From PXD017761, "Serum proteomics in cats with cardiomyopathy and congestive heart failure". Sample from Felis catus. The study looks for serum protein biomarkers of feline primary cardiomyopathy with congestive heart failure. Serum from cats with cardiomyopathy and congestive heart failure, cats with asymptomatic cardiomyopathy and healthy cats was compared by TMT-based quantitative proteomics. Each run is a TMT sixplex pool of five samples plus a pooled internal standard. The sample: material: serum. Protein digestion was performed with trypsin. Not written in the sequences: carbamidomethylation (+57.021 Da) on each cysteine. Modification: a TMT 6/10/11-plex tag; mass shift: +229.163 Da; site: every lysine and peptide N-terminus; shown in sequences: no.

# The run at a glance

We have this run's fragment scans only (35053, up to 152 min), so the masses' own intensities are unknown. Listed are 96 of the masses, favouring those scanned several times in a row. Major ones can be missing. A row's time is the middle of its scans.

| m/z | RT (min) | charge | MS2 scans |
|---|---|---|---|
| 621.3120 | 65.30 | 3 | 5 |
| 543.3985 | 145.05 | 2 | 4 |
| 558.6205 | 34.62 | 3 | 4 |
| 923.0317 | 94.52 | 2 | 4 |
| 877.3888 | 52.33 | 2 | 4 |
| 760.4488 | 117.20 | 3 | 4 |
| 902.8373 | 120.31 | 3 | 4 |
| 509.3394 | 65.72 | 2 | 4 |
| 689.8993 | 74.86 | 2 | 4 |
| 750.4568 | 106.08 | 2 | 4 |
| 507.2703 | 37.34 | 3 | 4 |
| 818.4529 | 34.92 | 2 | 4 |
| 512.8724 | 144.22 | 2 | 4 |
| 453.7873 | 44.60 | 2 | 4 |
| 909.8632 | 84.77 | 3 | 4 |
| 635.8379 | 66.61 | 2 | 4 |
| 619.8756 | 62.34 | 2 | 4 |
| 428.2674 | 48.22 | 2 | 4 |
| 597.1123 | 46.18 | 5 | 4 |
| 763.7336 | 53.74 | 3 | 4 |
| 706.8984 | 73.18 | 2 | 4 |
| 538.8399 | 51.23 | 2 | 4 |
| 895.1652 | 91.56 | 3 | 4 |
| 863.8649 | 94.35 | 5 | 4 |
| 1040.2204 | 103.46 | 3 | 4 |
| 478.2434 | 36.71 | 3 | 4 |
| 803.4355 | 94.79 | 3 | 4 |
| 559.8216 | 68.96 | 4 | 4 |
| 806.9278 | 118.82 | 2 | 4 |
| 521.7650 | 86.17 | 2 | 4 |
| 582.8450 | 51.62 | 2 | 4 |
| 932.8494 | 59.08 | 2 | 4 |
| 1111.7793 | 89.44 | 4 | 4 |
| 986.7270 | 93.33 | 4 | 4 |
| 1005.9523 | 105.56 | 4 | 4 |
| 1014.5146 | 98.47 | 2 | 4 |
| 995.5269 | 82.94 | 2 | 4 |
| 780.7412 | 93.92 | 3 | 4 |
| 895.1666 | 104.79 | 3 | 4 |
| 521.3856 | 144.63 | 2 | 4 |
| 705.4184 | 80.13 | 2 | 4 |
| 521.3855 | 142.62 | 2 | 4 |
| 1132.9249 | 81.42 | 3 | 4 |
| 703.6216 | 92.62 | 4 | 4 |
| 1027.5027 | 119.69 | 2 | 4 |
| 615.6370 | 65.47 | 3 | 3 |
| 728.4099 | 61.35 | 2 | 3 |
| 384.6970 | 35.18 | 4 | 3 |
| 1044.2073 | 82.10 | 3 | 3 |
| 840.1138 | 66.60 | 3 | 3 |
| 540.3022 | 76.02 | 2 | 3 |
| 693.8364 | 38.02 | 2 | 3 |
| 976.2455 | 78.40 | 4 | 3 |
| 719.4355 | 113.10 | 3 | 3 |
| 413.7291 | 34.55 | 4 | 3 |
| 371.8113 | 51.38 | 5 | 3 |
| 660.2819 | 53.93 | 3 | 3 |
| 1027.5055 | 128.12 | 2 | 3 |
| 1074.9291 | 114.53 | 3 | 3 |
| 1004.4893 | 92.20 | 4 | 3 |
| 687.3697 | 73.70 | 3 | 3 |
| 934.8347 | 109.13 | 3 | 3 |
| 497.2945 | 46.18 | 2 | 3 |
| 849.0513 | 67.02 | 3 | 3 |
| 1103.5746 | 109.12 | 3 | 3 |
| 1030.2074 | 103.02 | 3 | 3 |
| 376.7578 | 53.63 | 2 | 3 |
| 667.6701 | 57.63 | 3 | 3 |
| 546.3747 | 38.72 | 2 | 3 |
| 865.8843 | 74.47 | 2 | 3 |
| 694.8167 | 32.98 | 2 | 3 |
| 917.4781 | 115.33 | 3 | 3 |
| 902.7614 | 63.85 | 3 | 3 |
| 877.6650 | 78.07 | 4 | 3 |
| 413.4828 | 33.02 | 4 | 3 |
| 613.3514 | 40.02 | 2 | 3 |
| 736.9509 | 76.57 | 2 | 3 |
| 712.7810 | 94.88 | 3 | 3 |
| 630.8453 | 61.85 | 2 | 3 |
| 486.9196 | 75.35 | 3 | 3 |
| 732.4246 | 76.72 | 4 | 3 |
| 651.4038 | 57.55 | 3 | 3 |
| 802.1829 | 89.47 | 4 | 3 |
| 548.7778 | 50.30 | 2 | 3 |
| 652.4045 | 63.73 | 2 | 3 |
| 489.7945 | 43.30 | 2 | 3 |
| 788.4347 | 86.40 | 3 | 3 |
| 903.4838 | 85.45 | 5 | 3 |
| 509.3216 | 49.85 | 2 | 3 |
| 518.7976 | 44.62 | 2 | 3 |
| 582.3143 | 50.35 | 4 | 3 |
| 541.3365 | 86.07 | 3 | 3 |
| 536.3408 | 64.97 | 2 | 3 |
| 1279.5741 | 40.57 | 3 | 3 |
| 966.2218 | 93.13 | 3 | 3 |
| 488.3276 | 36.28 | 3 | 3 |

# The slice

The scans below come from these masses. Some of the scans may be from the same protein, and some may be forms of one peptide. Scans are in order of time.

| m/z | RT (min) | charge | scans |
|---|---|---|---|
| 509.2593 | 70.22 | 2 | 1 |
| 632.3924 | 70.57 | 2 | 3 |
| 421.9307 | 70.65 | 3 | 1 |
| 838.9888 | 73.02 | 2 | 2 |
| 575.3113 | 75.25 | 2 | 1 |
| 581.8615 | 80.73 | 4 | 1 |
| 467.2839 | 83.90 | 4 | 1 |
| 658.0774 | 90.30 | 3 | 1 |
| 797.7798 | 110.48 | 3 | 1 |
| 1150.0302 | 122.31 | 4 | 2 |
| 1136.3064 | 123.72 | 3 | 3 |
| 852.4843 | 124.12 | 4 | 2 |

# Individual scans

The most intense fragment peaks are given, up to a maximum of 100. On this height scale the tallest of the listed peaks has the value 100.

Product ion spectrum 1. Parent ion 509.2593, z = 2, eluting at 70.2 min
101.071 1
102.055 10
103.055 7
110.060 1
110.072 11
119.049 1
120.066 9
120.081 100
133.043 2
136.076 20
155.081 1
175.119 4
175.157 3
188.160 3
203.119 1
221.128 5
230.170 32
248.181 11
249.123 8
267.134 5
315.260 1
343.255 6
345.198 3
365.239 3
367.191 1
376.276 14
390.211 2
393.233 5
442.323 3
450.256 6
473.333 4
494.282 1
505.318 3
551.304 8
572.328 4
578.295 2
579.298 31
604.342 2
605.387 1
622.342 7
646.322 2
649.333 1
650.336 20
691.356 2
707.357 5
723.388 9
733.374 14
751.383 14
Leading candidate: YGEATFT, secure
From: Alpha-2-macroglobulin (A2M, A0ABI7YCN6)
Assigned peaks: 102.055 y1-H2O | 120.066 y1 | 120.081 Imm-F | 136.076 Imm-Y | 230.170 cleaved tag | 249.123 y2-H2O | 267.134 y2 | 365.239 a1 | 393.233 b1 | 450.256 b2 | 551.304 a3 | 579.298 b3 | 622.342 a4 | 650.336 b4 | 723.388 a5 | 733.374 b5-H2O | 751.383 b5

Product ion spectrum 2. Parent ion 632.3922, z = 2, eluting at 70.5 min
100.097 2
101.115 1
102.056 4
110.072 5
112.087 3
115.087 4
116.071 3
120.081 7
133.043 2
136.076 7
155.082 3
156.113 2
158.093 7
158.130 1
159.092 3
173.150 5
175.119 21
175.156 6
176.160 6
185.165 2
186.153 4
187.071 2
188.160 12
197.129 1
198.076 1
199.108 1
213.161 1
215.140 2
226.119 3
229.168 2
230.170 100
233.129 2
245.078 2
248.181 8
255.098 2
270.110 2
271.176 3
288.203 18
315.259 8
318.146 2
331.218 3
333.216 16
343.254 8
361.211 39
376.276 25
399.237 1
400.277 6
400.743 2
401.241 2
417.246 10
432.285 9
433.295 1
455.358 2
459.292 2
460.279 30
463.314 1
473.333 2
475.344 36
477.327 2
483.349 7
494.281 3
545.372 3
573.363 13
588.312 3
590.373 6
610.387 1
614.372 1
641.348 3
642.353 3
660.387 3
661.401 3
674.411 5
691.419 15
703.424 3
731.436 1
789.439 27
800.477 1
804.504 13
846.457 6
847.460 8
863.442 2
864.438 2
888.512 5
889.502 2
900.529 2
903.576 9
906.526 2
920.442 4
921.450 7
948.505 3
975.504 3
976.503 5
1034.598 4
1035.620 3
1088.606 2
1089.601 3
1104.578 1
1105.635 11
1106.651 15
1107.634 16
Leading candidate: MVITDVK, secure
From: Alpha-2-macroglobulin (A2M, A0ABI7YCN6)
Assigned peaks: 230.170 cleaved tag | 333.216 a1 | 361.211 b1 | 376.276 y1 | 432.285 a2 | 460.279 b2 | 475.344 y2 | 545.372 a3 | 573.363 b3 | 590.373 y3 | 674.411 b4 | 691.419 y4 | 789.439 b5 | 804.504 y5 | 888.512 b6 | 903.576 y6

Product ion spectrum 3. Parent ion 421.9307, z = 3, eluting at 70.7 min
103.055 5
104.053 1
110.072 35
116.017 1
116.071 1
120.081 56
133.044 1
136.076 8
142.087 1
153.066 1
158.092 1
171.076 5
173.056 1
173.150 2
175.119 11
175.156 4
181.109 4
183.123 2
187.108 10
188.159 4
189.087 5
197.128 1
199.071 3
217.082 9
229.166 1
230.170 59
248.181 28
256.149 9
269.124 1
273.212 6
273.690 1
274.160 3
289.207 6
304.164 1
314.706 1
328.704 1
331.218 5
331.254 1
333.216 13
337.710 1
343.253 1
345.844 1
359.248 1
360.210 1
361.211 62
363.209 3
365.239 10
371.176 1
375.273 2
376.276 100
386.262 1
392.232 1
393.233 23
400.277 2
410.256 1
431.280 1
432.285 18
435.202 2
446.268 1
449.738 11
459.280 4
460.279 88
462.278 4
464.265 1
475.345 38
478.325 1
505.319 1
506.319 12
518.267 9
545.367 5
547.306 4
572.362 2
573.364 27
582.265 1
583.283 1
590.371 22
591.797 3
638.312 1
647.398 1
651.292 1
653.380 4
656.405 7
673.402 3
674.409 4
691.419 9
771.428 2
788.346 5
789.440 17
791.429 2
The same neutral mass as scan 2, at another charge and at about the same time. The peaks in common include that scan's b2, b3, b4, b5, y1, y2, y3 and y4.
Leading candidate: MVITDVK, secure
From: Alpha-2-macroglobulin (A2M, A0ABI7YCN6)
Assigned peaks: 104.053 Imm-M | 189.087 int. TD-CO | 199.071 int. TD-H2O | 217.082 int. TD | 230.170 cleaved tag | 333.216 a1 | 359.248 y1-NH3 | 361.211 b1 | 376.276 y1 | 432.285 a2 | 460.279 b2 | 475.345 y2 | 545.367 a3 | 572.362 y3-H2O | 573.364 b3 | 590.371 y3 | 656.405 b4-H2O | 673.402 y4-H2O | 674.409 b4 | 691.419 y4 | 771.428 b5-H2O | 789.440 b5

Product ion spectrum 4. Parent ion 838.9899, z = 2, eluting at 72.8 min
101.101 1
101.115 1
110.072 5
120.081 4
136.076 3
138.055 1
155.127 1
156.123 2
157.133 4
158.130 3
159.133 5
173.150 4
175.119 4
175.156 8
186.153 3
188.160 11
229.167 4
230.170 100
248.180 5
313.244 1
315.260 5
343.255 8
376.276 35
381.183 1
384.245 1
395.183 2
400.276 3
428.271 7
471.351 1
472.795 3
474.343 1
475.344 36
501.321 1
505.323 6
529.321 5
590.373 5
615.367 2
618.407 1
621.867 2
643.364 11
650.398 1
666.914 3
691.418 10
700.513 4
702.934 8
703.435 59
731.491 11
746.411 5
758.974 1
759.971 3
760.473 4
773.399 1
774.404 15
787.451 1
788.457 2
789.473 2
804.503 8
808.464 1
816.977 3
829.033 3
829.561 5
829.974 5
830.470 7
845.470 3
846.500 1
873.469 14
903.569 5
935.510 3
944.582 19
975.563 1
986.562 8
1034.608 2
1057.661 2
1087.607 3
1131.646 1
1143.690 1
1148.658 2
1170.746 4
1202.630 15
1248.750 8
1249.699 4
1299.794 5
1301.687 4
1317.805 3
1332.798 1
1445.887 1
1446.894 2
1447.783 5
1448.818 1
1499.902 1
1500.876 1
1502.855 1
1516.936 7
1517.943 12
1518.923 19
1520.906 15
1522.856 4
Relative to scan 3, the neutral mass is about 413.19 Da heavier. The peaks in common include that scan's y1, y2, y3 and y4. Moved by the same mass: that scan's b1 to 774.404 (b5 here), b2 to 873.469 (b6 here), b3 to 986.562 (b7 here), b4 to 1087.607 (b8 here), b5 to 1202.630 (b9 here).
Leading candidate: PTTNMVITDVK, secure
From: Alpha-2-macroglobulin (A2M, A0ABI7YCN6)
Assigned peaks: 230.170 cleaved tag | 376.276 y1 | 400.276 a2 | 428.271 b2 | 475.344 y2 | 501.321 a3 | 529.321 b3 | 590.373 y3 | 615.367 a4 | 643.364 b4 | 691.418 y4 | 746.411 a5 | 774.404 b5 | 804.503 y5 | 829.974 parent-H2O^2+ | 830.470 parent-NH3^2+ | 845.470 a6 | 873.469 b6 | 903.569 y6 | 986.562 b7 | 1034.608 y7 | 1087.607 b8 | 1131.646 y8-NH3 | 1148.658 y8 | 1202.630 b9 | 1249.699 y9 | 1301.687 b10

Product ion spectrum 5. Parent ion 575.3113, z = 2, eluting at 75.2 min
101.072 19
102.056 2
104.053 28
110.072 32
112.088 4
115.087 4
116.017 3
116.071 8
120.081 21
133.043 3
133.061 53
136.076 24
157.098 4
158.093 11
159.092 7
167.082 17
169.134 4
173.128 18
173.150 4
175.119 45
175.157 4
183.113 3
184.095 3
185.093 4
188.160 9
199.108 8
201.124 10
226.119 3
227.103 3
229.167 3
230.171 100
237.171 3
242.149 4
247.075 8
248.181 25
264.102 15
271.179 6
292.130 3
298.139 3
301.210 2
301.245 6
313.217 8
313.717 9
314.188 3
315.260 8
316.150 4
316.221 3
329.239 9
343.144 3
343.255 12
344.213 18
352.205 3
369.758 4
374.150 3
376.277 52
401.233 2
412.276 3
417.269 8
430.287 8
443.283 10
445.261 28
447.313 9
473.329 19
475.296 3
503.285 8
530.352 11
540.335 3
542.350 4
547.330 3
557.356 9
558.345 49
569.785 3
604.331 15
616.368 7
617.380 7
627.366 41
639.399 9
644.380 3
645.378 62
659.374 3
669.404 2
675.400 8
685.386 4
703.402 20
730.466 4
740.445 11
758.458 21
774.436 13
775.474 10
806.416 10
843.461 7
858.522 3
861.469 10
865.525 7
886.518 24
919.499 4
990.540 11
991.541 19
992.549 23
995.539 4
Leading candidate: NTLSLQMN, secure
From: IgH variable region (A0A291NGT3)
Assigned peaks: 101.072 Imm-Q | 104.053 Imm-M | 133.061 y1 | 230.171 cleaved tag | 247.075 y2-NH3 | 264.102 y2 | 316.221 a1 | 344.213 b1 | 374.150 y3-H2O | 417.269 a2 | 445.261 b2 | 530.352 a3 | 540.335 b3-H2O | 558.345 b3 | 617.380 a4 | 627.366 b4-H2O | 645.378 b4 | 730.466 a5 | 740.445 b5-H2O | 758.458 b5 | 806.416 y7 | 858.522 a6 | 886.518 b6

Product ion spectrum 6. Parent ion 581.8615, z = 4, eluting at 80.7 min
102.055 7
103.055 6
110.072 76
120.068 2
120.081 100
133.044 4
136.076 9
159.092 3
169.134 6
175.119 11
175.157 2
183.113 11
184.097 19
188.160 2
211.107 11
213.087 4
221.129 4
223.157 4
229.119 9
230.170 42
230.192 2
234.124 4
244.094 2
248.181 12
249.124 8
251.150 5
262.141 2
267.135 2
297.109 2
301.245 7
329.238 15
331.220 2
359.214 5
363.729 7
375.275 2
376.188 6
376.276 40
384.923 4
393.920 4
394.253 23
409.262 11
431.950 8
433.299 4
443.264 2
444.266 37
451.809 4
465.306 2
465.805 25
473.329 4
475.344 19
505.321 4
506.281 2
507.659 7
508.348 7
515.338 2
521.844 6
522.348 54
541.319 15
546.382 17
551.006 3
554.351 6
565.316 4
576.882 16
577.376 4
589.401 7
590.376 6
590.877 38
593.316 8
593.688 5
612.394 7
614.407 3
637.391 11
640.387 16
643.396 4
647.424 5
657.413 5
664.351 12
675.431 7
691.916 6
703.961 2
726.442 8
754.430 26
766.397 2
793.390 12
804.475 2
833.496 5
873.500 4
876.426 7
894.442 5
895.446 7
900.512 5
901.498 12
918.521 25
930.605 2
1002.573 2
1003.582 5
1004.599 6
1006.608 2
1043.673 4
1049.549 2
Leading candidate: TKELLHLLNEEAVK, secure
From: Alpha-2-macroglobulin (A2M, A0ABI7YCN6)
Assigned peaks: 102.055 Imm-E | 110.072 Imm-H | 230.170 cleaved tag | 331.220 b1 | 376.276 y1 | 394.253 b6^3+ | 409.262 b3^2+ | 431.950 b7^3+ | 465.805 b4^2+ | 475.344 y2 | 507.659 b9^3+ | 522.348 b5^2+ | 546.382 y3 | 590.877 b6^2+ | 593.688 b11^3+ | 647.424 b7^2+ | 657.413 y4-H2O | 675.431 y4 | 703.961 b8^2+ | 804.475 y5 | 900.512 y6-H2O | 901.498 y6-NH3 | 918.521 y6 | 930.605 b4 | 1043.673 b5

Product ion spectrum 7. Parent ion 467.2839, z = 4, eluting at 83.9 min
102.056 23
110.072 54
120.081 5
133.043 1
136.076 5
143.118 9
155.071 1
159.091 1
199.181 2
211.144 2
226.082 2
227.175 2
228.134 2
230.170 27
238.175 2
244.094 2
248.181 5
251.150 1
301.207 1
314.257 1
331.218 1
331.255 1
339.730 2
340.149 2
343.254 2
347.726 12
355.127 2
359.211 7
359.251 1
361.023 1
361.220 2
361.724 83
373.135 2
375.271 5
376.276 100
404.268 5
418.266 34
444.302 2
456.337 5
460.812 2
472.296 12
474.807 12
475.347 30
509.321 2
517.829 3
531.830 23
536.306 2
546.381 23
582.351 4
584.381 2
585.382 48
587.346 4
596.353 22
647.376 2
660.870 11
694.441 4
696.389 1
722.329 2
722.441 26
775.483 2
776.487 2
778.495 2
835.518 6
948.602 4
Against scan 6, the neutral mass is about 458.31 Da lighter. The peaks in common include that scan's y1, y2 and y3. Moved by the same mass, divided by the ion's charge: that scan's b4 to 472.296 (b2 here), b6^2+ to 361.724 (b4^2+ here), b7^2+ to 418.266 (b5^2+ here), b8^2+ to 474.807 (b6^2+ here).
Leading candidate: ELLHLLNEEAVK, secure
From: Alpha-2-macroglobulin (A2M, A0ABI7YCN6)
Assigned peaks: 102.056 Imm-E | 110.072 Imm-H | 199.181 int. LL-CO | 226.082 int. NE-H2O | 227.175 int. LL | 228.134 int. LN | 230.170 cleaved tag | 238.175 y2^2+ | 244.094 int. NE | 251.150 int. LH | 331.218 a1 | 355.127 int. NEE-H2O | 359.211 b1 | 359.251 y1-NH3 | 361.724 b4^2+ | 373.135 int. NEE | 376.276 y1 | 418.266 b5^2+ | 444.302 a2 | 472.296 b2 | 474.807 b6^2+ | 475.347 y2 | 531.830 b7^2+ | 546.381 y3 | 585.382 b3 | 587.346 b8-H2O^2+ | 596.353 b8^2+ | 660.870 b9^2+ | 694.441 a4 | 696.389 b10^2+ | 722.441 b4 | 835.518 b5 | 948.602 b6

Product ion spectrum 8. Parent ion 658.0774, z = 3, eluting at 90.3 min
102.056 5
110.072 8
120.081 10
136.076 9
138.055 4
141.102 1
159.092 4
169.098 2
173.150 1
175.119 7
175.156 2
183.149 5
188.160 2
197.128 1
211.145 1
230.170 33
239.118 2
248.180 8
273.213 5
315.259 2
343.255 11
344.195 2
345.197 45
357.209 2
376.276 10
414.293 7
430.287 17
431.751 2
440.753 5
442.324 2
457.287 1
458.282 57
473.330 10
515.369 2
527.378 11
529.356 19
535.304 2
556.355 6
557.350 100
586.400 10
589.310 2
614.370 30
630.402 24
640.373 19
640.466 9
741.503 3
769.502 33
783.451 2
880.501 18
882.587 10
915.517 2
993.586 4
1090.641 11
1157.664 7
Leading candidate: IALLEIPLPATHTVVR, secure
From: Alpha-2-macroglobulin (A2M, A0ABI7YCN6)
Assigned peaks: 102.056 Imm-E | 110.072 Imm-H | 175.119 y1 | 230.170 cleaved tag | 315.259 a1 | 343.255 b1 | 414.293 b2 | 431.751 y8-H2O^2+ | 440.753 y8^2+ | 527.378 b3 | 640.466 b4 | 769.502 b5 | 783.451 y7 | 880.501 y8 | 882.587 b6 | 993.586 y9 | 1090.641 y10

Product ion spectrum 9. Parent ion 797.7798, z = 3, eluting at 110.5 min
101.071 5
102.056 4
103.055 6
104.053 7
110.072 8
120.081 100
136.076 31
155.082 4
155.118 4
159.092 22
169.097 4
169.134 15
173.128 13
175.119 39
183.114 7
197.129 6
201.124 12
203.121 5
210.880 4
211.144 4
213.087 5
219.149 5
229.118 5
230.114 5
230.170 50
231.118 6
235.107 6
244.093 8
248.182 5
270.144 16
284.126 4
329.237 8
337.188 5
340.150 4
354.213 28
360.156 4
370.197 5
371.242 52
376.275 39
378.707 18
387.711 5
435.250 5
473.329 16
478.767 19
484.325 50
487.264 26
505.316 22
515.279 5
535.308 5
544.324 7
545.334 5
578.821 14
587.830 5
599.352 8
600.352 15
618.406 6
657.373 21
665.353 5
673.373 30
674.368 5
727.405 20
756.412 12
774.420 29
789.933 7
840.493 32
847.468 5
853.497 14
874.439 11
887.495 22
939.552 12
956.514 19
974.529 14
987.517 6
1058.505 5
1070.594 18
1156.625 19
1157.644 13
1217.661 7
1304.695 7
Leading candidate: VTNETLSLSFMVLQDIPVR, secure
From: Alpha-2-macroglobulin (A2M, A0ABI7YCN6)
Assigned peaks: 101.071 Imm-Q | 102.056 Imm-E | 104.053 Imm-M | 120.081 Imm-F | 169.134 int. PV-CO | 173.128 int. LS-CO | 175.119 y1 | 183.114 int. LS-H2O | 197.129 int. PV | 201.124 int. LS | 211.144 int. IP | 229.118 int. DI | 230.170 cleaved tag | 235.107 int. SF | 244.093 int. NE | 329.237 b1 | 354.213 y3-NH3 | 371.242 y3 | 484.325 y4 | 544.324 b3 | 599.352 y5 | 673.373 b4 | 727.405 y6 | 756.412 b5-H2O | 774.420 b5 | 840.493 y7 | 887.495 b6 | 939.552 y8 | 956.514 b7-H2O | 974.529 b7 | 1070.594 y9 | 1156.625 b9-H2O | 1157.644 b9-NH3 | 1217.661 y10 | 1304.695 y11

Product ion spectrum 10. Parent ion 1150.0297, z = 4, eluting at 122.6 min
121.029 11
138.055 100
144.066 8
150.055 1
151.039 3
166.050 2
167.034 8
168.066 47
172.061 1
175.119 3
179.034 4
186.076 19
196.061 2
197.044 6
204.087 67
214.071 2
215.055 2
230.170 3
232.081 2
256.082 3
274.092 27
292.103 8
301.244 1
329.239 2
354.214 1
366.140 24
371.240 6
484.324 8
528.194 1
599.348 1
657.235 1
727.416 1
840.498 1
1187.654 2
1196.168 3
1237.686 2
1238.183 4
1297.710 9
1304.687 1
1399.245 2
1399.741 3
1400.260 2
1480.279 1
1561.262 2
Leading candidate: VTN(+2204.77)ETLSLSFMVLQDIPVR selected as M+1, probable
From: Alpha-2-macroglobulin (A2M, A0ABI7YCN6)
Assigned peaks: 138.055 HexNAc fragment oxonium | 144.066 HexNAc fragment oxonium | 168.066 HexNAc-2H2O oxonium | 175.119 y1 | 186.076 HexNAc-H2O oxonium | 204.087 HexNAc oxonium | 230.170 cleaved tag | 274.092 NeuAc-H2O oxonium | 292.103 NeuAc oxonium | 301.244 a1 | 329.239 b1 | 354.214 y3-NH3 | 366.140 HexHexNAc oxonium | 371.240 y3 | 484.324 y4 | 528.194 Hex2HexNAc oxonium | 599.348 y5 | 657.235 HexHexNAcNeuAc oxonium | 727.416 y6 | 840.498 y7 | 1196.168 Y0^2+ | 1297.710 Y1^2+ | 1304.687 y11 | 1399.245 Y2^2+ | 1399.741 Y2^2+ isotope | 1480.279 Y3^2+

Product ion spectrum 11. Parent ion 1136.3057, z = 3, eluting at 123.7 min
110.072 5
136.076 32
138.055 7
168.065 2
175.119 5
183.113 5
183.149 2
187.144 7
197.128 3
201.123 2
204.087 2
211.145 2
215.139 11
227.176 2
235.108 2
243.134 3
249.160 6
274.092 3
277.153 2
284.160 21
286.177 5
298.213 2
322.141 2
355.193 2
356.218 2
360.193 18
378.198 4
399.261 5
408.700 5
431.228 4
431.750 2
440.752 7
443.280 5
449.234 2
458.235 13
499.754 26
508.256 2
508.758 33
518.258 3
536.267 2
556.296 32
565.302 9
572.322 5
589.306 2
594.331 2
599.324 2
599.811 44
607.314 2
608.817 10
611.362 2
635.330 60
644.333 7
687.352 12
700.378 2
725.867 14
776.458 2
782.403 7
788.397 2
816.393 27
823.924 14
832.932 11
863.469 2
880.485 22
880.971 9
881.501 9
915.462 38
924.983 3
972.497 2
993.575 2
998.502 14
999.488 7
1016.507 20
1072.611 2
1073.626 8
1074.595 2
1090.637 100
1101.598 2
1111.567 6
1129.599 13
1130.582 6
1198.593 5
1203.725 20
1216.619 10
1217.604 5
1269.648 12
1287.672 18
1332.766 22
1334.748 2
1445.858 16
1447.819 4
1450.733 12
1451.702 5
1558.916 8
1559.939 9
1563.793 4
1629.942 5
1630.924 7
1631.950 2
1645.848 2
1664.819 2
Relative to scan 8, this peptide measures about 1434.68 Da heavier. Shared peaks include that scan's y1, y8, y8^2+, y9 and y10.
Leading candidate: GGVEDEVTLSAYITIALLEIPLPATHTVVR, secure
From: Alpha-2-macroglobulin (A2M, A0ABI7YCN6)
Assigned peaks: 110.072 Imm-H | 136.076 Imm-Y | 175.119 y1 | 183.113 int. VT-H2O | 183.149 int. IP-CO | 187.144 int. TL-CO | 197.128 int. TL-H2O | 201.123 int. VT | 211.145 int. IP | 215.139 int. TL | 227.176 int. LL | 235.108 int. AY | 243.134 int. LE | 249.160 int. YI-CO | 277.153 int. YI | 286.177 int. TIA | 298.213 int. IAL | 322.141 int. SAY | 356.218 int. LLE | 399.261 int. ITIA | 431.750 y8-H2O^2+ | 440.752 y8^2+ | 443.280 b3 | 572.322 b4 | 594.331 y5-NH3 | 611.362 y5 | 687.352 b5 | 788.397 a6 | 816.393 b6 | 863.469 y8-NH3 | 880.485 y8 | 915.462 b7 | 993.575 y9 | 998.502 b8-H2O | 1016.507 b8 | 1072.611 y10-H2O | 1073.626 y10-NH3 | 1090.637 y10 | 1101.598 a9 | 1111.567 b9-H2O | 1129.599 b9 | 1198.593 b10-H2O | 1203.725 y11 | 1216.619 b10 | 1269.648 b11-H2O | 1287.672 b11 | 1332.766 y12 | 1445.858 y13 | 1450.733 b12 | 1558.916 y14 | 1563.793 b13 | 1629.942 y15

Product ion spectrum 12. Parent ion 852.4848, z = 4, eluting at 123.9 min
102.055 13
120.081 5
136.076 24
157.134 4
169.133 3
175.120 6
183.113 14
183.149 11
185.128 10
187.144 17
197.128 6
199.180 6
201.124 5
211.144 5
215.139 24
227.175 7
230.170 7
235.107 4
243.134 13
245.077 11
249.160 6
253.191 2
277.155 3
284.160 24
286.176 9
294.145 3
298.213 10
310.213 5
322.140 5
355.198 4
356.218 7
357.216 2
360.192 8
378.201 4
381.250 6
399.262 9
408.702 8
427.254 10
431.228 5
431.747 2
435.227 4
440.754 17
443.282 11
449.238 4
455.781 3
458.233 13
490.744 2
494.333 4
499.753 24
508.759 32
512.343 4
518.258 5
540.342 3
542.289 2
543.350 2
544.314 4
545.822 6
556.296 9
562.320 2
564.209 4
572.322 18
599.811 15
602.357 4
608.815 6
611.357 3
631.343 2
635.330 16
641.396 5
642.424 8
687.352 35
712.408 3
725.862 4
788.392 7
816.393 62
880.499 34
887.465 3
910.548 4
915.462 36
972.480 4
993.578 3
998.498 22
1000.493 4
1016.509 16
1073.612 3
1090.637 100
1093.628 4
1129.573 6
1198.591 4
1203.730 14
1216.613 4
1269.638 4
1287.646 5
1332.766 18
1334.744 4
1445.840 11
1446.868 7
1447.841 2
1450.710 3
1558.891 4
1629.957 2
Same neutral mass as scan 11, in a different charge state and at about the same time. Shared peaks include that scan's y8, y8^2+, y9, y10, y11, y12, y13 and y15.
Leading candidate: GGVEDEVTLSAYITIALLEIPLPATHTVVR, secure
From: Alpha-2-macroglobulin (A2M, A0ABI7YCN6)
Assigned peaks: 102.055 Imm-E | 136.076 Imm-Y | 157.134 int. IA-CO | 175.120 y1 | 183.113 int. VT-H2O | 183.149 int. IP-CO | 185.128 int. IA | 187.144 int. TL-CO | 197.128 int. TL-H2O | 199.180 int. LL-CO | 201.124 int. VT | 211.144 int. IP | 215.139 int. TL | 227.175 int. LL | 230.170 cleaved tag | 235.107 int. AY | 243.134 int. LE | 245.077 int. ED | 249.160 int. YI-CO | 277.155 int. YI | 286.176 int. TIA | 298.213 int. IAL | 322.140 int. SAY | 356.218 int. LLE | 360.192 int. YIT-H2O | 378.201 int. YIT | 399.262 int. ITIA | 427.254 int. ALLE | 431.747 y8-H2O^2+ | 440.754 y8^2+ | 443.282 b3 | 449.238 int. AYIT | 545.822 y10^2+ | 572.322 b4 | 602.357 y11^2+ | 611.357 y5 | 687.352 b5 | 712.408 y6 | 816.393 b6 | 880.499 y8 | 887.465 a7 | 915.462 b7 | 993.578 y9 | 998.498 b8-H2O | 1016.509 b8 | 1073.612 y10-NH3 | 1090.637 y10 | 1129.573 b9 | 1198.591 b10-H2O | 1203.730 y11 | 1216.613 b10 | 1269.638 b11-H2O | 1287.646 b11 | 1332.766 y12 | 1445.840 y13 | 1450.710 b12 | 1629.957 y15

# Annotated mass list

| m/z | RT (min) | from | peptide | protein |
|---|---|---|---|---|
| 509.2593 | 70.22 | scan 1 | YGEATFT | A2M |
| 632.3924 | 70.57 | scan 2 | MVITDVK | A2M |
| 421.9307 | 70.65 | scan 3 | MVITDVK | A2M |
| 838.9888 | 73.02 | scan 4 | PTTNMVITDVK | A2M |
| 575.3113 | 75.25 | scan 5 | NTLSLQMN | IgH variable region (A0A291NGT3) |
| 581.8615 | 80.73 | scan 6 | TKELLHLLNEEAVK | A2M |
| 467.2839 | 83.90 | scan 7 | ELLHLLNEEAVK | A2M |
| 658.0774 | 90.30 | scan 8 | IALLEIPLPATHTVVR | A2M |
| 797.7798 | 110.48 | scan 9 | VTNETLSLSFMVLQDIPVR | A2M |
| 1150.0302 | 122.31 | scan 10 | VTN(+2204.77)ETLSLSFMVLQDIPVR selected as M+1 | A2M |
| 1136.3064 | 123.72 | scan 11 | GGVEDEVTLSAYITIALLEIPLPATHTVVR | A2M |
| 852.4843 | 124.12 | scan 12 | GGVEDEVTLSAYITIALLEIPLPATHTVVR | A2M |

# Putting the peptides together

- Scans 1, 2, 3, 4, 6, 7, 8, 9, 10, 11 and 12: 8 peptides of Alpha-2-macroglobulin (A2M, A0ABI7YCN6). These scans cover residues 1083-1112, 1153-1166, 1254-1260, 1364-1374 and 1412-1430 of its 1464 residues.